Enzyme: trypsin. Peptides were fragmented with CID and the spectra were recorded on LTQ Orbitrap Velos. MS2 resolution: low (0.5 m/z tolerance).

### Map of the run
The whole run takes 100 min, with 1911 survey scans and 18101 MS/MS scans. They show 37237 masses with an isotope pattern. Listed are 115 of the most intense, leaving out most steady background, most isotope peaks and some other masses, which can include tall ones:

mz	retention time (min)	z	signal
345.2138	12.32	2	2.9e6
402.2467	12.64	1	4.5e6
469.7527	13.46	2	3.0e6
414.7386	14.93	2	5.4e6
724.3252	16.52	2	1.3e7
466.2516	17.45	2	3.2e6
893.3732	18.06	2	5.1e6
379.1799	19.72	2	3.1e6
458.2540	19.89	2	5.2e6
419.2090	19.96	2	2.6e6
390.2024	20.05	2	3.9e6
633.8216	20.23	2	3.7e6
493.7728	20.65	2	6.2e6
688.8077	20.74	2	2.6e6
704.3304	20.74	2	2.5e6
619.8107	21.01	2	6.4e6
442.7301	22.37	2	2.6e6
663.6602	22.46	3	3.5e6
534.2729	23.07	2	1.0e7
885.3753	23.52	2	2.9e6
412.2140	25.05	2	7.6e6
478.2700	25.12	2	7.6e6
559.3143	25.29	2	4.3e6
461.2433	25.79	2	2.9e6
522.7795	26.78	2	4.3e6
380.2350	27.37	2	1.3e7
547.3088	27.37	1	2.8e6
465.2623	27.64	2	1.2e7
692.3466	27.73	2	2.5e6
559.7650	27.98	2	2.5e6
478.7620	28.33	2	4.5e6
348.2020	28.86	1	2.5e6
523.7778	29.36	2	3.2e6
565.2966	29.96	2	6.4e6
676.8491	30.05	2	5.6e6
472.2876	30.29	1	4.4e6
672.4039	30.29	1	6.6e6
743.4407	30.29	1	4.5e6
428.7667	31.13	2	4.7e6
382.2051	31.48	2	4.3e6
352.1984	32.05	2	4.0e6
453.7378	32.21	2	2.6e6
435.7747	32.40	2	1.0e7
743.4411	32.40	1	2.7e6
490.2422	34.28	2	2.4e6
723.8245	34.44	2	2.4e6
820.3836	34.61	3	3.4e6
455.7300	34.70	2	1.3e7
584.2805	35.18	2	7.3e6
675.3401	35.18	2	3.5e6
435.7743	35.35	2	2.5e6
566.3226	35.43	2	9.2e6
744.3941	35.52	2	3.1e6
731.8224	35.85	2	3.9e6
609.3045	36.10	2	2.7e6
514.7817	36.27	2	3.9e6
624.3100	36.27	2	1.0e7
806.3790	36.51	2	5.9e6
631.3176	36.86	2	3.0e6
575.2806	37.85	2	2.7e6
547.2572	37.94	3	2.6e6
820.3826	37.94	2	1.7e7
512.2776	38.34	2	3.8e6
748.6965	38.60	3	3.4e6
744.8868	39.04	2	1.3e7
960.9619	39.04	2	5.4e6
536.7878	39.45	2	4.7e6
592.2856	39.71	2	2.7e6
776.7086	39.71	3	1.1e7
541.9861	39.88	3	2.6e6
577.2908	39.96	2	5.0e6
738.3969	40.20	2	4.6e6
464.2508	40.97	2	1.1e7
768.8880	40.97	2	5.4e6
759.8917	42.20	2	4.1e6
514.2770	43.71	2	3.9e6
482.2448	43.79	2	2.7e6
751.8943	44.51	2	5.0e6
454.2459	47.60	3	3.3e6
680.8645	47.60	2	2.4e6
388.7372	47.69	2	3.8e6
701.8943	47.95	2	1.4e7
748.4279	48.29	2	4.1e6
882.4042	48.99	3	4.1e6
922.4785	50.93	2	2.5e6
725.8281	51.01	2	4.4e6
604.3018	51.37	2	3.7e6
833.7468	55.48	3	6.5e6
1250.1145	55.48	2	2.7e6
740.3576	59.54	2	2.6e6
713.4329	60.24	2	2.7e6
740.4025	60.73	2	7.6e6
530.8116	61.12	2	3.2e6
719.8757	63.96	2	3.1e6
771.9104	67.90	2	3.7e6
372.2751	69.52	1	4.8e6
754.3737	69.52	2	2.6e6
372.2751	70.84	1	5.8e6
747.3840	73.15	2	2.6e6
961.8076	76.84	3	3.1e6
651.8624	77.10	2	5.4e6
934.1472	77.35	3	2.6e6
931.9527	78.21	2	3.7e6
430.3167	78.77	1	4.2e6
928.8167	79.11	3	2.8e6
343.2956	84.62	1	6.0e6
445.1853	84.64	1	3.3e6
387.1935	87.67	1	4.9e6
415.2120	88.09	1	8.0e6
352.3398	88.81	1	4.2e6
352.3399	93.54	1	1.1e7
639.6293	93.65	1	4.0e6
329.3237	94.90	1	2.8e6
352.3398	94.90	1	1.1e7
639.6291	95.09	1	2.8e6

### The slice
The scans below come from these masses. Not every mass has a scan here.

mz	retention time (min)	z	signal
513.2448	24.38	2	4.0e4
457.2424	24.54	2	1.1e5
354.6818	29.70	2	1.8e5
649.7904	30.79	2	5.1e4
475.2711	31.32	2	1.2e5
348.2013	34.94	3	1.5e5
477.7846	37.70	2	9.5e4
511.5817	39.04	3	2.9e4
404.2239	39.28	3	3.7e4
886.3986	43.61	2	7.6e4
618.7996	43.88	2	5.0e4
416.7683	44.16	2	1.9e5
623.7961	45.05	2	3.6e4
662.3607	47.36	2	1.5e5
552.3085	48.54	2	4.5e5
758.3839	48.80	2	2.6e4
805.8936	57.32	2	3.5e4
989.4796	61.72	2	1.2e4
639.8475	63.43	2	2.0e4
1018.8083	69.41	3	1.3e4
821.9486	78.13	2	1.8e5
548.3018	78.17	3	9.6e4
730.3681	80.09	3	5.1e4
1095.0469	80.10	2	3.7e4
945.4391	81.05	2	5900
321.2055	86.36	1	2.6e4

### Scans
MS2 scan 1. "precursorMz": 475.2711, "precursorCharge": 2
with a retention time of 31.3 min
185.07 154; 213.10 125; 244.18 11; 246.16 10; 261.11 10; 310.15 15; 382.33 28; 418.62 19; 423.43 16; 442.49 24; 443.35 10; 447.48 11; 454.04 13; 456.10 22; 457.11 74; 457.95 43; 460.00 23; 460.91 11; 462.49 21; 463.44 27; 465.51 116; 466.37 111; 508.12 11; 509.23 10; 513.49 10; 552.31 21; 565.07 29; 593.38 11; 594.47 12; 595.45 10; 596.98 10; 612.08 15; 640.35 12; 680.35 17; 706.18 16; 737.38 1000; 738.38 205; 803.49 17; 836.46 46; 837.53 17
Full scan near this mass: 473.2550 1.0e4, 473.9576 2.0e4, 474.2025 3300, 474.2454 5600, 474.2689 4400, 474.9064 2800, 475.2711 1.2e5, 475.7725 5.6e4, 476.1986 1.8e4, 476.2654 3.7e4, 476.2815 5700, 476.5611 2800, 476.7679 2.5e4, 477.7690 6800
Ion assignments: 552.31 [y4], 737.38 [y6], 836.46 [y7], 213.10 [b2], 185.07 [a2], 738.38 [y6 13C], 837.53 [y7 13C]
First choice: LVGQEIYK
Probability: 50%
Next best: IVGQEIYK (50%)

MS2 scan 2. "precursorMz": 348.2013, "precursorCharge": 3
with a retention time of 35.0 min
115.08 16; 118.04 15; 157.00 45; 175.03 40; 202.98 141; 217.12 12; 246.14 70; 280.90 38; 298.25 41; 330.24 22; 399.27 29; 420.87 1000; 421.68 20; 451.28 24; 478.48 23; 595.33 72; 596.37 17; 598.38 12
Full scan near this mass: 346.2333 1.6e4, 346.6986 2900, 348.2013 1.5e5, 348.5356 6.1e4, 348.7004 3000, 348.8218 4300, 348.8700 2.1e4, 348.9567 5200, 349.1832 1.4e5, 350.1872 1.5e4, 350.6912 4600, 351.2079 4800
Ion assignments: 246.14 [y2], 420.87 [y7²⁺], 280.90 [y7³⁺], 478.48 [y8²⁺], 202.98 [b2], 399.27 [b7²⁺], 175.03 [a2]
First choice: SDPLRLDVK
Probability: 90%

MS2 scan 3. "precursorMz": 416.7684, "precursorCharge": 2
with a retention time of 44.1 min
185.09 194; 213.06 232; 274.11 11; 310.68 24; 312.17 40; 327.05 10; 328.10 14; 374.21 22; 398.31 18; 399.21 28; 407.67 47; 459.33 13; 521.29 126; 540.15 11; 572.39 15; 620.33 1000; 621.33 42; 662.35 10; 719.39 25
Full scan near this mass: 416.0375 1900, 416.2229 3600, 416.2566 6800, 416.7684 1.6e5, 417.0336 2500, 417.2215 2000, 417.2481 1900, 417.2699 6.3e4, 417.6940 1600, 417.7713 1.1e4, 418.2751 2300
Ion assignments: 374.21 [y3], 521.29 [y4], 620.33 [y5], 310.68 [y5²⁺], 719.39 [y6], 213.06 [b2], 312.17 [b3], 459.33 [b4], 572.39 [b5], 185.09 [a2], 407.67 [precursor-H2O²⁺], 621.33 [y5 13C]
First choice: LVVFLNK
Probability: 45%
Next best: IVVFLNK (45%)

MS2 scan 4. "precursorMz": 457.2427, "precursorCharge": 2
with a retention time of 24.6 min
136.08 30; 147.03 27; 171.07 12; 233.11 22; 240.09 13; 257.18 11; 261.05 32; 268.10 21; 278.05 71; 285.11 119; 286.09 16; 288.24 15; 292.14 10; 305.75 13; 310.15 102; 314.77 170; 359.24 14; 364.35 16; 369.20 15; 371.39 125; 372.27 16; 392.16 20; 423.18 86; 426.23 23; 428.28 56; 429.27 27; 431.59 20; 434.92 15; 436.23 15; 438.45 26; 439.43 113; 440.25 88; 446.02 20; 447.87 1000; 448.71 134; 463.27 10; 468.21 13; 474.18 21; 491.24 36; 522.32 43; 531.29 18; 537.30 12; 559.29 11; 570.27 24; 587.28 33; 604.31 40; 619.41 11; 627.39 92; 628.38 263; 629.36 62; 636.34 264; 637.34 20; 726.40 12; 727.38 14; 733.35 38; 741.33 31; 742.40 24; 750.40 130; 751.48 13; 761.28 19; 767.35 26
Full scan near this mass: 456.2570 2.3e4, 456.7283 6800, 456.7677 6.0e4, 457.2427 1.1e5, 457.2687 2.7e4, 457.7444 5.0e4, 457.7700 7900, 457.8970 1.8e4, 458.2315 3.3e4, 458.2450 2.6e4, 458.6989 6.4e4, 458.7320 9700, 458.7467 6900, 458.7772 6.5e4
Ion assignments: 147.03 [y1], 310.15 [y2], 423.18 [y3], 522.32 [y4], 636.34 [y5], 750.40 [y6], 278.05 [b2], 392.16 [b3], 491.24 [b4], 604.31 [b5], 767.35 [b6], 733.35 [y6-NH3], 261.05 [b2-NH3], 474.18 [b4-NH3], 587.28 [b5-NH3], 447.87 [precursor-H2O²⁺], 637.34 [y5 13C], 751.48 [y6 13C]
First choice: YNNVIYK
Probability: 99%

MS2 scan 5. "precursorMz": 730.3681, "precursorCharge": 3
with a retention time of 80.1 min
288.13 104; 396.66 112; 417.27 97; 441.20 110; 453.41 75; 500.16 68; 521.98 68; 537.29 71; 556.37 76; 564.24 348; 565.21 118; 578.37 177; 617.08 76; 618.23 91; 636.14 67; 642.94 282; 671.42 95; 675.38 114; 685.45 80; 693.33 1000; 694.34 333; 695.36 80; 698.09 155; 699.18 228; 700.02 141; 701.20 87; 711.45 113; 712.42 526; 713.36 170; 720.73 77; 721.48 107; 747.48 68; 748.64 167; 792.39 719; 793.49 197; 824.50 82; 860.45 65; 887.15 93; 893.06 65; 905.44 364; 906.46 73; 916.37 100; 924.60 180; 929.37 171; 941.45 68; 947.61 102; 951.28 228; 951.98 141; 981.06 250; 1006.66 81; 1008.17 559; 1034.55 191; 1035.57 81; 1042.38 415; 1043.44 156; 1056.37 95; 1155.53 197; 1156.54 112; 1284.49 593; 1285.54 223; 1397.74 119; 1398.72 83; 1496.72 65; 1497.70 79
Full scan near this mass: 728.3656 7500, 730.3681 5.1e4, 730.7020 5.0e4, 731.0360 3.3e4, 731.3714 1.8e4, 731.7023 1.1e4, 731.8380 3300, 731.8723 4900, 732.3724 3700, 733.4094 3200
Ion assignments: 288.13 [y2], 417.27 [y3], 564.24 [y4], 693.33 [y5], 792.39 [y6], 396.66 [y6²⁺], 905.44 [y7], 453.41 [y7²⁺], 1034.55 [y8], 924.60 [y15²⁺], 981.06 [y16²⁺], 441.20 [b4], 556.37 [b5], 671.42 [b6], 929.37 [b8], 1042.38 [b9], 521.98 [b9²⁺], 1155.53 [b10], 578.37 [b10²⁺], 1284.49 [b11], 642.94 [b11²⁺], 1397.74 [b12], 699.18 [b12²⁺], 1496.72 [b13], 887.15 [b15²⁺], 951.28 [b16²⁺], 1008.17 [b17²⁺], 565.21 [y4 13C], 694.34 [y5 13C], 793.49 [y6 13C], 906.46 [y7 13C], 1035.57 [y8 13C], 1043.44 [b9 13C], 1156.54 [b10 13C], 1285.54 [b11 13C], 1398.72 [b12 13C]
First choice: IDLVDDEELLELVEM(ox)EIR
Probability: 99%

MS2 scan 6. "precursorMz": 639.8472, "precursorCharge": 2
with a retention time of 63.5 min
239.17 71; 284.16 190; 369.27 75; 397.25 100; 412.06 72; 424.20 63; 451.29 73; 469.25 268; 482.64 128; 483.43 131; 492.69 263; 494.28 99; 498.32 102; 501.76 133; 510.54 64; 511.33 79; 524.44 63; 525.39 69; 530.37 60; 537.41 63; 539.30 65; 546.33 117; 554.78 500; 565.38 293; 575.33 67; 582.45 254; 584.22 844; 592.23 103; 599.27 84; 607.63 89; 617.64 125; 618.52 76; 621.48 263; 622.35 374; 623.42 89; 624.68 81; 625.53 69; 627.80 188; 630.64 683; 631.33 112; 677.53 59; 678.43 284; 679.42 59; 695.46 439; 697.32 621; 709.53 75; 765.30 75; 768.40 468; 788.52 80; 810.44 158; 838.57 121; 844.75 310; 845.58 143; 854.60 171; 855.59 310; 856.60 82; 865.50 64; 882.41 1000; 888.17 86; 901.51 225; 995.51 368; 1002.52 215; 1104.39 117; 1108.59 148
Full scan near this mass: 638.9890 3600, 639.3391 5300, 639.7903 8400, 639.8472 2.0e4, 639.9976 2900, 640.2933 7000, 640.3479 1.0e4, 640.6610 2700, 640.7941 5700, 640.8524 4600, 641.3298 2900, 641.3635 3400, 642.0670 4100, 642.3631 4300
Ion assignments: 469.25 [y3], 584.22 [y4], 697.32 [y5], 768.40 [y6], 882.41 [y7], 995.51 [y8], 498.32 [y8²⁺], 1108.59 [y9], 554.78 [y9²⁺], 284.16 [b3], 397.25 [b4], 511.33 [b5], 582.45 [b6], 695.46 [b7], 810.44 [b8], 451.29 [y3-H2O], 865.50 [y7-NH3], 494.28 [b5-NH3], 565.38 [b6-NH3], 677.53 [b7-H2O], 678.43 [b7-NH3], 369.27 [a4], 630.64 [precursor-H2O²⁺]
First choice: AVLLNALDFM(ox)R
Probability: 99%

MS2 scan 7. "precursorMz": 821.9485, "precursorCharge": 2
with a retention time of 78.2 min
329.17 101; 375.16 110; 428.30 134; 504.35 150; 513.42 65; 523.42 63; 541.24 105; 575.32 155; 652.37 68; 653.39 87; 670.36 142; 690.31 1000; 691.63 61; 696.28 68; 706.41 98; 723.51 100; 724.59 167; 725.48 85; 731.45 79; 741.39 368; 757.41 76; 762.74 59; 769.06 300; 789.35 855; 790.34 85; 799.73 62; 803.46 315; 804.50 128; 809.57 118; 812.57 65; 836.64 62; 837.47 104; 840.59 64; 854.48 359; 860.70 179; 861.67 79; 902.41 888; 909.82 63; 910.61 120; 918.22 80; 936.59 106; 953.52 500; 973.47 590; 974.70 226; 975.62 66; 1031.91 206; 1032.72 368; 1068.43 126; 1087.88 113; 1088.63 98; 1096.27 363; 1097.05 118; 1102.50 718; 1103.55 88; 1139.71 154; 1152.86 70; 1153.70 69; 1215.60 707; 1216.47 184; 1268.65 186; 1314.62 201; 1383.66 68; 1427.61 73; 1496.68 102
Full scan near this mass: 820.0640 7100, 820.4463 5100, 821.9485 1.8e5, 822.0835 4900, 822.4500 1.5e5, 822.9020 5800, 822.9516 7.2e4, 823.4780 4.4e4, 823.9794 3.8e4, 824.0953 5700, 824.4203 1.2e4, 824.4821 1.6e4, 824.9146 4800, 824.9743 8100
Ion assignments: 375.16 [y3], 504.35 [y4], 575.32 [y5], 690.31 [y6], 789.35 [y7], 902.41 [y8], 973.47 [y9], 1102.50 [y10], 1215.60 [y11], 1314.62 [y12], 329.17 [b3], 428.30 [b4], 541.24 [b5], 670.36 [b6], 741.39 [b7], 854.48 [b8], 953.52 [b9], 1068.43 [b10], 1139.71 [b11], 1268.65 [b12], 1383.66 [b13], 1496.68 [b14], 523.42 [b5-H2O], 652.37 [b6-H2O], 653.39 [b6-NH3], 837.47 [b8-NH3], 936.59 [b9-NH3], 513.42 [a5], 790.34 [y7 13C], 1103.55 [y10 13C], 1216.47 [y11 13C]
First choice: TNLVLEAIVDAEDLK
Probability: 99%

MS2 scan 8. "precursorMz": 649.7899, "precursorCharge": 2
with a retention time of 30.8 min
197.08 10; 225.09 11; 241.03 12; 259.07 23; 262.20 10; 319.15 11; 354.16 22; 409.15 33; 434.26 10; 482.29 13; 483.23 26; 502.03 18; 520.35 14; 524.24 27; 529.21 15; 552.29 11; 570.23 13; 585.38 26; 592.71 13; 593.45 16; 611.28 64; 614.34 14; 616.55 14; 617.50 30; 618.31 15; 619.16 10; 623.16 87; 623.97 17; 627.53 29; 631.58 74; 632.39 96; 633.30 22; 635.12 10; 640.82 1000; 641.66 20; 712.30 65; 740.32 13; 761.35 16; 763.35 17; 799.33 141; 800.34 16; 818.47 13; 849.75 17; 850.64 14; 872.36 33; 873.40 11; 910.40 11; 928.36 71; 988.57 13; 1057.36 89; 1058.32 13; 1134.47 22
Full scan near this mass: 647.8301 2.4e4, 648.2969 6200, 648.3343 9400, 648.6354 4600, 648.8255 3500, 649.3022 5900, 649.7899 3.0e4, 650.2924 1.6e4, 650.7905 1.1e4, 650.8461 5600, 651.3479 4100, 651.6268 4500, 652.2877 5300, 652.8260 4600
Ion assignments: 409.15 [y3], 524.24 [y4], 611.28 [y5], 712.30 [y6], 799.33 [y7], 928.36 [y8], 1057.36 [y9], 354.16 [b3-NH3], 483.23 [b4-NH3], 872.36 [b8-H2O], 1134.47 [b10-H2O], 640.82 [precursor-H2O²⁺], 800.34 [y7 13C], 1058.32 [y9 13C]
First choice: QIEESTSDFDK
Probability: 99%

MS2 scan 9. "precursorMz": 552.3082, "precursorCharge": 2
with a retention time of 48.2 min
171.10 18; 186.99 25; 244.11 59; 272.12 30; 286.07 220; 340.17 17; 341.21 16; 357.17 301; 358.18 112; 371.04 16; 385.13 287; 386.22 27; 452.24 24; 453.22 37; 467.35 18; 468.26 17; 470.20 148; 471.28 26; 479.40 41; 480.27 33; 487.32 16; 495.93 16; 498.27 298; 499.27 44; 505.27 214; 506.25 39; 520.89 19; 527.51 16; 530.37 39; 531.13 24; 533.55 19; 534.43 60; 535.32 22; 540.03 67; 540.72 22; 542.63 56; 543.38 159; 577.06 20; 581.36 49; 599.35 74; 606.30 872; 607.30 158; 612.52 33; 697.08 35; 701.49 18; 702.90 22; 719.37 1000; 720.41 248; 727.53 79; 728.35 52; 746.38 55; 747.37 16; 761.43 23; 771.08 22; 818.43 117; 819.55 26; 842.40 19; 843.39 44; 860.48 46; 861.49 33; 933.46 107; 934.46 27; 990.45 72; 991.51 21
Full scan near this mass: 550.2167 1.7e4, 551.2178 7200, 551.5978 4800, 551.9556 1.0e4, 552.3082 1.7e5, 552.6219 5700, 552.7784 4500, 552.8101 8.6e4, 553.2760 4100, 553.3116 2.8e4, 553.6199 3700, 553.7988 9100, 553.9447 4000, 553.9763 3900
Ion assignments: 244.11 [y2], 358.18 [y3], 505.27 [y4], 606.30 [y5], 719.37 [y6], 818.43 [y7], 933.46 [y8], 990.45 [y9], 171.10 [b2], 286.07 [b3], 385.13 [b4], 498.27 [b5], 599.35 [b6], 746.38 [b7], 860.48 [b8], 340.17 [y3-H2O], 581.36 [b6-H2O], 842.40 [b8-H2O], 843.39 [b8-NH3], 357.17 [a4], 470.20 [a5], 543.38 [precursor-H2O²⁺], 386.22 [b4 13C], 499.27 [b5 13C], 506.25 [y4 13C], 607.30 [y5 13C], 720.41 [y6 13C], 747.37 [b7 13C], 819.55 [y7 13C], 861.49 [b8 13C], 934.46 [y8 13C], 991.51 [y9 13C]
First choice: LGDVITFNPK
Probability: 99%

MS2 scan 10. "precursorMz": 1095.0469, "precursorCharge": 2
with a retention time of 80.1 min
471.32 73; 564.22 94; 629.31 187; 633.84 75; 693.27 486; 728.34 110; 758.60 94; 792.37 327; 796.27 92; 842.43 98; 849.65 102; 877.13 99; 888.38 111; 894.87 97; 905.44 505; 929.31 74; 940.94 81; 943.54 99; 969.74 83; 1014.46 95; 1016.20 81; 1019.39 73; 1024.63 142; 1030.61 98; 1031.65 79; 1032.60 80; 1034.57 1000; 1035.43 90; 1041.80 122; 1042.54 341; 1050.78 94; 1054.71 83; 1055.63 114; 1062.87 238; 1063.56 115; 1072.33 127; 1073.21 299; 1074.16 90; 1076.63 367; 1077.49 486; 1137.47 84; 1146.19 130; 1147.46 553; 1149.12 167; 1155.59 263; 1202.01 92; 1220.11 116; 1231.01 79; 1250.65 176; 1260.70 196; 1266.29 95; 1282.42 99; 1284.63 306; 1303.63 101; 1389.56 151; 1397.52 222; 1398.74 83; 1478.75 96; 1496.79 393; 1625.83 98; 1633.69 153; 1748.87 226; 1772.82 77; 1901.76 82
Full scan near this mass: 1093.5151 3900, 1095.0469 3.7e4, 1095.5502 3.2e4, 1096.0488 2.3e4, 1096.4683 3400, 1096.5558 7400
The same neutral mass as scan 5, in a different charge state and at about the same time. Recurring here: scan 5's b10, b11, b13, y4, y5, y6, y7 and y8.
Ion assignments: 564.22 [y4], 693.27 [y5], 792.37 [y6], 905.44 [y7], 1034.57 [y8], 1147.46 [y9], 1260.70 [y10], 1633.69 [y13], 1748.87 [y14], 929.31 [b8], 1042.54 [b9], 1155.59 [b10], 1284.63 [b11], 1496.79 [b13], 1625.83 [b14], 1772.82 [b15], 1901.76 [b16], 888.38 [y7-NH3], 1137.47 [b10-H2O], 1478.75 [b13-H2O], 1014.46 [a9], 1035.43 [y8 13C]
First choice: IDLVDDEELLELVEM(ox)EIR
Probability: 99%

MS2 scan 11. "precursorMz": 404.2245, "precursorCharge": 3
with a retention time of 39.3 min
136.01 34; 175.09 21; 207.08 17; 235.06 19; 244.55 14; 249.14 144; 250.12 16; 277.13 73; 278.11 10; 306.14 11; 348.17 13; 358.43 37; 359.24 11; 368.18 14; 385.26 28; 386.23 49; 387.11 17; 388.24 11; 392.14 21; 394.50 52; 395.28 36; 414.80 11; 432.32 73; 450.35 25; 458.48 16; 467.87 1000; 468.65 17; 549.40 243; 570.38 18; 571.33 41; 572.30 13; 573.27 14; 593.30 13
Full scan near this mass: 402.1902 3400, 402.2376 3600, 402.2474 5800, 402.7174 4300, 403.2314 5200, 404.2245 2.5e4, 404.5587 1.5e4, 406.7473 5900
Ion assignments: 175.09 [y1], 432.32 [y7²⁺], 467.87 [y8²⁺], 549.40 [y9²⁺], 277.13 [b2], 249.14 [a2], 136.01 [immonium Y]
First choice: LYAFLDGQKR
Probability: 99%

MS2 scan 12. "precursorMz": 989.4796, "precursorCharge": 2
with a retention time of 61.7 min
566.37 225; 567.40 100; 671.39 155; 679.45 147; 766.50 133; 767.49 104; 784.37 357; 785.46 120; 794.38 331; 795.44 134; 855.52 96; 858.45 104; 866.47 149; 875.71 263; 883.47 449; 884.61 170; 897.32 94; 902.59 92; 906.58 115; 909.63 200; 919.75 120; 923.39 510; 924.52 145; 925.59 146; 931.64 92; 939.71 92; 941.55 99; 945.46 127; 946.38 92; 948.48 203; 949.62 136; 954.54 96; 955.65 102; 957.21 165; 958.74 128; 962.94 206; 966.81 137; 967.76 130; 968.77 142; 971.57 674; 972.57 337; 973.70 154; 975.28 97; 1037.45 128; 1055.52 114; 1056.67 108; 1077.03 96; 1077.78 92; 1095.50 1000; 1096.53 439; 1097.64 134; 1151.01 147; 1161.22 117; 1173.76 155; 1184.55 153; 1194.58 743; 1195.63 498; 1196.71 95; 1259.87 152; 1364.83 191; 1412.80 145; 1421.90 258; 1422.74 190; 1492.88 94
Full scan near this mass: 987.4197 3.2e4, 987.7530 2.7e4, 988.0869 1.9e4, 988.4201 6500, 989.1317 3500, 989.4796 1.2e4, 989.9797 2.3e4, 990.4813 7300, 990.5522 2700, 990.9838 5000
Ion assignments: 566.37 [y4], 679.45 [y5], 794.38 [y6], 923.39 [y7], 1095.50 [y9], 1194.58 [y10], 1492.88 [y14], 671.39 [b7], 784.37 [b8], 883.47 [b9], 1055.52 [b11], 1184.55 [b12], 1412.80 [b14], 866.47 [b9-NH3], 1037.45 [b11-H2O], 567.40 [y4 13C], 785.46 [b8 13C], 795.44 [y6 13C], 884.61 [b9 13C], 924.52 [y7 13C], 1096.53 [y9 13C], 1195.63 [y10 13C]
First choice: DIQEAGGIVTAEDLNNYR
Probability: 99%

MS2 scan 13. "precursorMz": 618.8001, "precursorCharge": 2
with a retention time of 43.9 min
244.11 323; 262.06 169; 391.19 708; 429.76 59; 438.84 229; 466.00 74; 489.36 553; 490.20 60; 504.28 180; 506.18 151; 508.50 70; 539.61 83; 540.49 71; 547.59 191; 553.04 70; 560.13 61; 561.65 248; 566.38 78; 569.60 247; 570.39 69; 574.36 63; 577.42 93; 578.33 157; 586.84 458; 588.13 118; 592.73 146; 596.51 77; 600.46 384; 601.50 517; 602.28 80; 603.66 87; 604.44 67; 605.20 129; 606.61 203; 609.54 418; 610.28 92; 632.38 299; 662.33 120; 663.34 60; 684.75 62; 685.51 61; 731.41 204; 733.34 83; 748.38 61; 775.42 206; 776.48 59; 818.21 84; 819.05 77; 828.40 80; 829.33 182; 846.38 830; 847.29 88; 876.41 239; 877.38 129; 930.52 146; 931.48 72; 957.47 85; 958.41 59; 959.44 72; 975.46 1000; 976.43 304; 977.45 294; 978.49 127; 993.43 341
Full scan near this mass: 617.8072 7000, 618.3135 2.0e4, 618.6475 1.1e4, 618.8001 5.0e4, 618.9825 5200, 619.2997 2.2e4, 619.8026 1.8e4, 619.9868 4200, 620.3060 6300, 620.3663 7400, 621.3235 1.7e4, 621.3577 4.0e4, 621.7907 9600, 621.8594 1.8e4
Ion assignments: 244.11 [y2], 391.19 [y3], 504.28 [y4], 632.38 [y5], 731.41 [y6], 975.46 [y8], 262.06 [b2], 506.18 [b4], 605.20 [b5], 733.34 [b6], 993.43 [b8], 957.47 [y8-H2O], 588.13 [b5-NH3], 829.33 [b7-NH3], 846.38 [y7 or b7], 609.54 [precursor-H2O²⁺], 976.43 [y8 13C]
First choice: NM(ox)EDVQIFPK
Probability: 99%

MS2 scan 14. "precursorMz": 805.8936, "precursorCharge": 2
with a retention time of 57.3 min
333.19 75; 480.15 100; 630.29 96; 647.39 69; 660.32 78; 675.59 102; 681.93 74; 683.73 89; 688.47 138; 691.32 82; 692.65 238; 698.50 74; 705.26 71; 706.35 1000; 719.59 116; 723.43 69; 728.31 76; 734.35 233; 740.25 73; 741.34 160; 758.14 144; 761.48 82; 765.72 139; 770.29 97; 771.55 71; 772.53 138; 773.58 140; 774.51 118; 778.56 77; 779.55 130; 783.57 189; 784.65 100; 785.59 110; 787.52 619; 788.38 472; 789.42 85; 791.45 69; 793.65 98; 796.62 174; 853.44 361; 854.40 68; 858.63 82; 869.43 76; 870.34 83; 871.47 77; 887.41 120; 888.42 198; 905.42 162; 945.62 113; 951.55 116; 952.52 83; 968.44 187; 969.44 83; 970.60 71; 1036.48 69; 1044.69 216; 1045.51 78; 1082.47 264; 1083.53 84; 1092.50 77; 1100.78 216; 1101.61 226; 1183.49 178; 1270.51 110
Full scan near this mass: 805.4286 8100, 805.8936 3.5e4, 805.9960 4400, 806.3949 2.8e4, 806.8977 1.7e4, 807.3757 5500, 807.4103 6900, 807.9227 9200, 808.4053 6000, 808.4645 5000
Ion assignments: 333.19 [y3], 480.15 [y4], 706.35 [y6], 853.44 [y7], 968.44 [y8], 1082.47 [y9], 1183.49 [y10], 1270.51 [y11], 905.42 [b8], 741.34 [b7-NH3], 887.41 [b8-H2O], 888.42 [b8-NH3], 854.40 [y7 13C], 969.44 [y8 13C], 1083.53 [y9 13C]
First choice: LLNSTNDFPEFTGR
Probability: 99%

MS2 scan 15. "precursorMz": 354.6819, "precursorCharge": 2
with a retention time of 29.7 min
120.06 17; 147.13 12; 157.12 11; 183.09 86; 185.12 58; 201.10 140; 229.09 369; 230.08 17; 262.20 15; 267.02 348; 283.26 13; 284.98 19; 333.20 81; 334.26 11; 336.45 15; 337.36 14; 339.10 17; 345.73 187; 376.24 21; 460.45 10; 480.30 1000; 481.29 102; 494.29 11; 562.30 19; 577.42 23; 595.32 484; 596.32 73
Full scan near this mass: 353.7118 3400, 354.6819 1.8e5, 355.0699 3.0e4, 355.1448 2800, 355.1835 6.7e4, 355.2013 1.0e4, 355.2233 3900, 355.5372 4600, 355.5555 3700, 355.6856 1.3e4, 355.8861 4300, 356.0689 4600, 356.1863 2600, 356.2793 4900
Ion assignments: no assignments
First choice: no reliable match

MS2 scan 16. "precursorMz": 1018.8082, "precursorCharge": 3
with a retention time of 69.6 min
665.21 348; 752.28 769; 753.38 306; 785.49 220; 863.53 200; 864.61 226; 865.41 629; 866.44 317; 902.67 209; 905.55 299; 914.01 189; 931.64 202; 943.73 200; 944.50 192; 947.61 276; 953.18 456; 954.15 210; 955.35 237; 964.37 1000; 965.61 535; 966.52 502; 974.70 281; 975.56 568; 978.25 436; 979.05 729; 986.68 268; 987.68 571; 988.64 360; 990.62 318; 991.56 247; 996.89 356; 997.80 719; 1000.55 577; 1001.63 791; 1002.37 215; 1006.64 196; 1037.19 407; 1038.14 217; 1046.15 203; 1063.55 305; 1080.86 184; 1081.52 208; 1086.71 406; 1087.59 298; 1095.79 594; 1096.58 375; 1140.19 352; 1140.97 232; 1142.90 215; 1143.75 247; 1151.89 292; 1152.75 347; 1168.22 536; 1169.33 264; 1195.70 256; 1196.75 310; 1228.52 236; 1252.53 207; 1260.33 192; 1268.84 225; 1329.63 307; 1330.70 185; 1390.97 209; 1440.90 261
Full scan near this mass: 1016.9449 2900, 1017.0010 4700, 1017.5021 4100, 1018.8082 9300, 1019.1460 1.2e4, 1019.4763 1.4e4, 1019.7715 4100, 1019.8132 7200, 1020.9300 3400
Ion assignments: 665.21 [y5], 752.28 [y6], 865.41 [y7], 964.37 [y8], 1063.55 [y9], 1140.19 [y20²⁺], 1196.75 [y21²⁺], 863.53 [b8], 953.18 [b17²⁺], 996.89 [b18²⁺], 1046.15 [b19²⁺], 1095.79 [b20²⁺], 1151.89 [b21²⁺], 1195.70 [b22²⁺], 1440.90 [b26²⁺], 753.38 [y6 13C], 866.44 [y7 13C]
First choice: ALYDAELSQMQTHISDTSVVLSM(ox)DNNR
Probability: 99%

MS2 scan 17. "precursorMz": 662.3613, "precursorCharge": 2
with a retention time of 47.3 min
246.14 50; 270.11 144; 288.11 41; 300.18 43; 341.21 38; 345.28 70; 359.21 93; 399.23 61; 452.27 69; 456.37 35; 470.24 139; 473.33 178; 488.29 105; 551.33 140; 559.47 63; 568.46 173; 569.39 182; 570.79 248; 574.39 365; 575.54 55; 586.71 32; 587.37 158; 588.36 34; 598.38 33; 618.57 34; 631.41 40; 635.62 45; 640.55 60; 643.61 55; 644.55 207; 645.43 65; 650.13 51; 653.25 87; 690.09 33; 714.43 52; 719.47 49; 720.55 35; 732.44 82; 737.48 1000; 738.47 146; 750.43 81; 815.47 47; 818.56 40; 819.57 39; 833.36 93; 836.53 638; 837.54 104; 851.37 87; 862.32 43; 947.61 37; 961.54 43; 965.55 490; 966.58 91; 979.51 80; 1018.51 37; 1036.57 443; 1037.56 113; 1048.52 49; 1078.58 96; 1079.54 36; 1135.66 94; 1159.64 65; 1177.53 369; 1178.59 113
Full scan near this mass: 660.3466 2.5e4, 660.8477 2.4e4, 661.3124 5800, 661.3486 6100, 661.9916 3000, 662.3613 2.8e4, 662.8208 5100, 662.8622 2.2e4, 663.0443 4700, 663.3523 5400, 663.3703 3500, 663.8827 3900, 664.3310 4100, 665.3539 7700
Ion assignments: 246.14 [y2], 345.28 [y3], 473.33 [y4], 574.39 [y5], 737.48 [y6], 836.53 [y7], 965.55 [y8], 1036.57 [y9], 1135.66 [y10], 568.46 [y10²⁺], 288.11 [b3], 359.21 [b4], 488.29 [b5], 587.37 [b6], 750.43 [b7], 851.37 [b8], 979.51 [b9], 1078.58 [b10], 1177.53 [b11], 456.37 [y4-NH3], 719.47 [y6-H2O], 818.56 [y7-H2O], 947.61 [y8-H2O], 1018.51 [y9-H2O], 270.11 [b3-H2O], 341.21 [b4-H2O], 470.24 [b5-H2O], 569.39 [b6-H2O], 732.44 [b7-H2O], 833.36 [b8-H2O], 961.54 [b9-H2O], 1159.64 [b11-H2O], 653.25 [precursor-H2O²⁺], 575.54 [y5 13C], 588.36 [b6 13C], 738.47 [y6 13C], 837.54 [y7 13C], 966.58 [y8 13C], 1037.56 [y9 13C], 1079.54 [b10 13C], 1178.59 [b11 13C]
First choice: STVAEVYTQVVK
Probability: 99%

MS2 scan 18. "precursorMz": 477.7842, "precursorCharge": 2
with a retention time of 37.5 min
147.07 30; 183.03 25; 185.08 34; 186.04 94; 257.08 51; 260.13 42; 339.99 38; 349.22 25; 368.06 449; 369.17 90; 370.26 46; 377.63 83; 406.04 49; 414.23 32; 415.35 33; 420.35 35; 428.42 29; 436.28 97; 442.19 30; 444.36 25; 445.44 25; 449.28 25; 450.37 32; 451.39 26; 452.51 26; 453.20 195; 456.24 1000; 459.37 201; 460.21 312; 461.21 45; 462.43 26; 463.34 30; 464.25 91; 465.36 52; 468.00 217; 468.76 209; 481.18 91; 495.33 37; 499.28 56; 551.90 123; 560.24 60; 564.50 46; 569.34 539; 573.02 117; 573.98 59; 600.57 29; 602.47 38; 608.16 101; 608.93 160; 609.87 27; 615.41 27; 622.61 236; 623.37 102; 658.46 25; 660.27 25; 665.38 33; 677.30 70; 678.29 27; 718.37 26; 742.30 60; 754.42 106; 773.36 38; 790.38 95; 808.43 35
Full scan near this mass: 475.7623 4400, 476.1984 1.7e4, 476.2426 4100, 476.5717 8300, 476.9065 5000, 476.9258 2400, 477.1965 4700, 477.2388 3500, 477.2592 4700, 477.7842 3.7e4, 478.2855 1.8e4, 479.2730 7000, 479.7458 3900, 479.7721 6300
Ion assignments: 147.07 [y1], 260.13 [y2], 456.24 [y4], 569.34 [y5], 754.42 [y7], 377.63 [y7²⁺], 499.28 [b5], 183.03 [b2-H2O], 368.06 [b4-H2O], 481.18 [b5-H2O], 677.30 [b7-H2O], 790.38 [b8-H2O], 369.17 [b4-H2O 13C]
First choice: EAGQIPVLK
Probability: 99%

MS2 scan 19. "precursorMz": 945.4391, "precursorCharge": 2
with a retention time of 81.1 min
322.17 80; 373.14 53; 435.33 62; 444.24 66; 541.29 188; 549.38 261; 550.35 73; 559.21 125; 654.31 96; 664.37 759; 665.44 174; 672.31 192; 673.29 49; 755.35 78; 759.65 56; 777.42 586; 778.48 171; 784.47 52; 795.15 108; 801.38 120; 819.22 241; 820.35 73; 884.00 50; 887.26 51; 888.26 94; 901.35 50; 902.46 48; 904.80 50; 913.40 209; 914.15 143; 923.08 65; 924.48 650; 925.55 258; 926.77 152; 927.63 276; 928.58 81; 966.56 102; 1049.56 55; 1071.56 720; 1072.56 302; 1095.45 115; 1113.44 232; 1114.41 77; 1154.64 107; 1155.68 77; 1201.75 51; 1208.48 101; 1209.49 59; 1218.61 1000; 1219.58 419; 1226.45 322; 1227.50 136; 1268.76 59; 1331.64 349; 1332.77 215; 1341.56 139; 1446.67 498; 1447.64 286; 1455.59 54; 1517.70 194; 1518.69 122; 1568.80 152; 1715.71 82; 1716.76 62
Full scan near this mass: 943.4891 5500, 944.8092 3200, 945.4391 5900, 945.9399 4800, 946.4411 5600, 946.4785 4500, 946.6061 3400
Ion assignments: 322.17 [y2], 435.33 [y3], 549.38 [y4], 664.37 [y5], 777.42 [y6], 924.48 [y7], 1071.56 [y8], 1218.61 [y9], 1331.64 [y10], 1446.67 [y11], 1517.70 [y12], 795.15 [y13²⁺], 888.26 [y15²⁺], 373.14 [b4], 444.24 [b5], 559.21 [b6], 672.31 [b7], 819.22 [b8], 1113.44 [b10], 1226.45 [b11], 1341.56 [b12], 1455.59 [b13], 1568.80 [b14], 1715.71 [b15], 541.29 [b6-H2O], 654.31 [b7-H2O], 801.38 [b8-H2O], 1095.45 [b10-H2O], 1208.48 [b11-H2O], 550.35 [y4 13C], 665.44 [y5 13C], 673.29 [b7 13C], 778.48 [y6 13C], 820.35 [b8 13C], 925.55 [y7 13C], 1072.56 [y8 13C], 1114.41 [b10 13C], 1209.49 [b11-H2O 13C], 1219.58 [y9 13C], 1227.50 [b11 13C], 1332.77 [y10 13C], 1447.64 [y11 13C], 1518.69 [y12 13C], 1716.76 [b15 13C]
First choice: DGEAADIM(ox)FFIDNIFR
Probability: 99%

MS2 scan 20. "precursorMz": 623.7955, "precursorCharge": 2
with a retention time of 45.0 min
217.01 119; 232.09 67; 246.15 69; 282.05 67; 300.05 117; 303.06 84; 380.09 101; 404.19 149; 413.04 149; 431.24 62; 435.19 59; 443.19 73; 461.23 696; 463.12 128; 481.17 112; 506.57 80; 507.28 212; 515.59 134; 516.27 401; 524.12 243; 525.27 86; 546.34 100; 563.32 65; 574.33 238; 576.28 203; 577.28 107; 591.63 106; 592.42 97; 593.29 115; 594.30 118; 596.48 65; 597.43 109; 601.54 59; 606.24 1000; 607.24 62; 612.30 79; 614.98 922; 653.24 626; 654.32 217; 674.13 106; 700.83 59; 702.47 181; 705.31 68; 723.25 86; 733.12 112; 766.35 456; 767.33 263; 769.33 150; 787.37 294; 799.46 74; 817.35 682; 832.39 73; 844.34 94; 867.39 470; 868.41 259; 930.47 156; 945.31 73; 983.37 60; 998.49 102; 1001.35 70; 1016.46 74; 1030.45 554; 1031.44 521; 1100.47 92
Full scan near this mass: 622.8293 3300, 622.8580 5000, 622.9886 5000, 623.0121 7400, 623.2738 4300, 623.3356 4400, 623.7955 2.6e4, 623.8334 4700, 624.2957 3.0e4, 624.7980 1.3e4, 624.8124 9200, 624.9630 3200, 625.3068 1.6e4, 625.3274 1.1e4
Ion assignments: 246.15 [y2], 524.12 [y4], 653.24 [y5], 766.35 [y6], 867.39 [y7], 1030.45 [y8], 217.01 [b2], 380.09 [b3], 481.17 [b4], 594.30 [b5], 723.25 [b6], 1001.35 [b8], 1100.47 [b9], 463.12 [b4-H2O], 576.28 [b5-H2O], 705.31 [b6-H2O], 983.37 [b8-H2O], 614.98 [precursor-H2O²⁺], 525.27 [y4 13C], 654.32 [y5 13C], 767.33 [y6 13C], 868.41 [y7 13C]
First choice: TDYTIEYDVK
Probability: 99%

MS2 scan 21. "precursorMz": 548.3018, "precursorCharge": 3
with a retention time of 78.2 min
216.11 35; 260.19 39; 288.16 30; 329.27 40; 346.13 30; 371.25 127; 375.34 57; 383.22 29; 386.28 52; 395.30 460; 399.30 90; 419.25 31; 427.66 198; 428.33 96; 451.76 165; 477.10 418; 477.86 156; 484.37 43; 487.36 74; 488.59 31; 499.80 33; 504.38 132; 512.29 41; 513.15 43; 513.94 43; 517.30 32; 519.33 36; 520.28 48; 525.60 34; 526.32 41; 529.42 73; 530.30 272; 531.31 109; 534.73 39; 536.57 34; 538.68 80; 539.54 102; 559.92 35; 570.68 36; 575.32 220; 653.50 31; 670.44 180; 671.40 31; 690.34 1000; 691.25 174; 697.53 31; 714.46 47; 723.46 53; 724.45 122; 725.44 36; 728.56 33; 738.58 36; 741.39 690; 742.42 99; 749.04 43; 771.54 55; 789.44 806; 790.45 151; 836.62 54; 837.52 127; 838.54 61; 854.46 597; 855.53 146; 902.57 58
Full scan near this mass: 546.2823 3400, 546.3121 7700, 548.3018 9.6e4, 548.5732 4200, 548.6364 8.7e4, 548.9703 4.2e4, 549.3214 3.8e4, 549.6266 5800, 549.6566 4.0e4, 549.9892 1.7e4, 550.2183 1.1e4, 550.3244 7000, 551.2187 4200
The same neutral mass as scan 7, at another charge and at about the same time. The peaks in common include scan 7's b7, b8, y3, y4, y5, y6, y7 and y8.
Ion assignments: 260.19 [y2], 375.34 [y3], 504.38 [y4], 575.32 [y5], 690.34 [y6], 789.44 [y7], 395.30 [y7²⁺], 902.57 [y8], 451.76 [y8²⁺], 714.46 [y13²⁺], 216.11 [b2], 329.27 [b3], 428.33 [b4], 670.44 [b6], 741.39 [b7], 371.25 [b7²⁺], 854.46 [b8], 427.66 [b8²⁺], 477.10 [b9²⁺], 749.04 [b14²⁺], 723.46 [b7-H2O], 724.45 [b7-NH3], 837.52 [b8-NH3], 671.40 [b6 13C], 691.25 [y6 13C], 725.44 [b7-NH3 13C], 742.42 [b7 13C], 790.45 [y7 13C], 838.54 [b8-NH3 13C], 855.53 [b8 13C]
First choice: TNLVLEAIVDAEDLK
Probability: 99%

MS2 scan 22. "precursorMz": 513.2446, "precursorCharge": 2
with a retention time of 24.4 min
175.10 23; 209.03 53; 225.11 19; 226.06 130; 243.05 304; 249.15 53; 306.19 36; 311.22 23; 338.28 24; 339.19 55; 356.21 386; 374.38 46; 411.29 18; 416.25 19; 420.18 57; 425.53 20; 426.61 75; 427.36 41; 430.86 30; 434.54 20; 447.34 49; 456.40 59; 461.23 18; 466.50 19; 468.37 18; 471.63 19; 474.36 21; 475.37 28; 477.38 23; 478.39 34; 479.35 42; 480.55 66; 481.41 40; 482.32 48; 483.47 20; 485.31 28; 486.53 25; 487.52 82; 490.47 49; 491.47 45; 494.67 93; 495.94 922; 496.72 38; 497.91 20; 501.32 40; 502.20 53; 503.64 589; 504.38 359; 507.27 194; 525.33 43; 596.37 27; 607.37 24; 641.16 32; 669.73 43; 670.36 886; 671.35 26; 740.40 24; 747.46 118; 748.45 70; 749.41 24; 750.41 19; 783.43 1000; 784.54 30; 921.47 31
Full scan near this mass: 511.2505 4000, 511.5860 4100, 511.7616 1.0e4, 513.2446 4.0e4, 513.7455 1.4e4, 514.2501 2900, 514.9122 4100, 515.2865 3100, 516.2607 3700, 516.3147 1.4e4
Ion assignments: 175.10 [y1], 306.19 [y2], 420.18 [y3], 507.27 [y4], 670.36 [y5], 783.43 [y6], 243.05 [b2], 356.21 [b3], 225.11 [b2-H2O], 226.06 [b2-NH3], 338.28 [b3-H2O], 339.19 [b3-NH3], 501.32 [b4-H2O], 502.20 [b4-NH3], 504.38 [precursor-H2O²⁺], 671.35 [y5 13C], 784.54 [y6 13C]
First choice: NQLYSNMR
Probability: 99%

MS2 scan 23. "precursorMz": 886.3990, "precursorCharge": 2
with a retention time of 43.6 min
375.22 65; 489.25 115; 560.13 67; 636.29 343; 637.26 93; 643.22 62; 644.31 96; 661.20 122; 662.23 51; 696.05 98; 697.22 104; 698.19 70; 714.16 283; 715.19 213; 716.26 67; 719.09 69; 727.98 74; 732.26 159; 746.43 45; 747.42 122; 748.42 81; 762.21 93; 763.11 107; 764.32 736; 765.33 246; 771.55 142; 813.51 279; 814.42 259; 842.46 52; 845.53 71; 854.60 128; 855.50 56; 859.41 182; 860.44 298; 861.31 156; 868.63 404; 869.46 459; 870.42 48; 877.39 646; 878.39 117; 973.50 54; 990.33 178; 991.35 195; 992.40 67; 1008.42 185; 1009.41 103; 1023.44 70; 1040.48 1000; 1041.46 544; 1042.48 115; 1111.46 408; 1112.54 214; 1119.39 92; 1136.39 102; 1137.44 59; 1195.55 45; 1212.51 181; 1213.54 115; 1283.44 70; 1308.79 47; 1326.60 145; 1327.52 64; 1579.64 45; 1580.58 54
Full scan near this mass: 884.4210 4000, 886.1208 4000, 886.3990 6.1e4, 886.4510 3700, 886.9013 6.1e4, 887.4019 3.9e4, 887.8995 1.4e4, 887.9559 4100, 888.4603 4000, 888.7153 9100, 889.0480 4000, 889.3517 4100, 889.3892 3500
Ion assignments: 375.22 [y3], 489.25 [y4], 636.29 [y5], 764.32 [y6], 1040.48 [y8], 1111.46 [y9], 1212.51 [y10], 1326.60 [y11], 727.98 [y12²⁺], 771.55 [y13²⁺], 560.13 [b5], 661.20 [b6], 732.26 [b7], 1008.42 [b9], 1136.39 [b10], 1283.44 [b11], 746.43 [y6-H2O], 859.41 [y7-H2O], 860.44 [y7-NH3], 1023.44 [y8-NH3], 1195.55 [y10-NH3], 643.22 [b6-H2O], 644.31 [b6-NH3], 714.16 [b7-H2O], 990.33 [b9-H2O], 991.35 [b9-NH3], 1119.39 [b10-NH3], 1579.64 [b14-H2O], 1580.58 [b14-NH3], 637.26 [y5 13C], 662.23 [b6 13C], 765.33 [y6 13C], 861.31 [y7-NH3 13C], 992.40 [b9-NH3 13C], 1009.41 [b9 13C], 1041.46 [y8 13C], 1112.54 [y9 13C], 1137.44 [b10 13C], 1213.54 [y10 13C], 1327.52 [y11 13C]
First choice: DDSQNTAYLQM(ox)NSLR
Probability: 60%
Next best: DN(deam)SQNTAYLQM(ox)NSLR (15%); DNSENTAYLQM(ox)NSLR (10%)

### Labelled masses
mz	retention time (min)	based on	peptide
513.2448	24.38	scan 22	NQLYSNMR
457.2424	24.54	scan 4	YNNVIYK
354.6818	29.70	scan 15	not assigned
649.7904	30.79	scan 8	QIEESTSDFDK
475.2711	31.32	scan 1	LVGQEIYK (I or L uncertain)
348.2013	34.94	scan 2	SDPLRLDVK
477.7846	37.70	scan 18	EAGQIPVLK
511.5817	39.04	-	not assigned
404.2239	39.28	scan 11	LYAFLDGQKR
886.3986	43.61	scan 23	DDSQNTAYLQM(ox)NSLR (uncertain)
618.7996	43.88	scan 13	NM(ox)EDVQIFPK
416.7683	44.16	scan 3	LVVFLNK (I or L uncertain)
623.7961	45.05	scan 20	TDYTIEYDVK
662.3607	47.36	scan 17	STVAEVYTQVVK
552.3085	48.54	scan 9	LGDVITFNPK
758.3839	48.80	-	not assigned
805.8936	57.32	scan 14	LLNSTNDFPEFTGR
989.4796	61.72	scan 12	DIQEAGGIVTAEDLNNYR
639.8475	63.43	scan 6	AVLLNALDFM(ox)R
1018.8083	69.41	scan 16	ALYDAELSQMQTHISDTSVVLSM(ox)DNNR
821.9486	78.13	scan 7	TNLVLEAIVDAEDLK
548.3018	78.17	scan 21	TNLVLEAIVDAEDLK
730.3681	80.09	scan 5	IDLVDDEELLELVEM(ox)EIR
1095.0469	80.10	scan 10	IDLVDDEELLELVEM(ox)EIR
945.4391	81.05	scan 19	DGEAADIM(ox)FFIDNIFR
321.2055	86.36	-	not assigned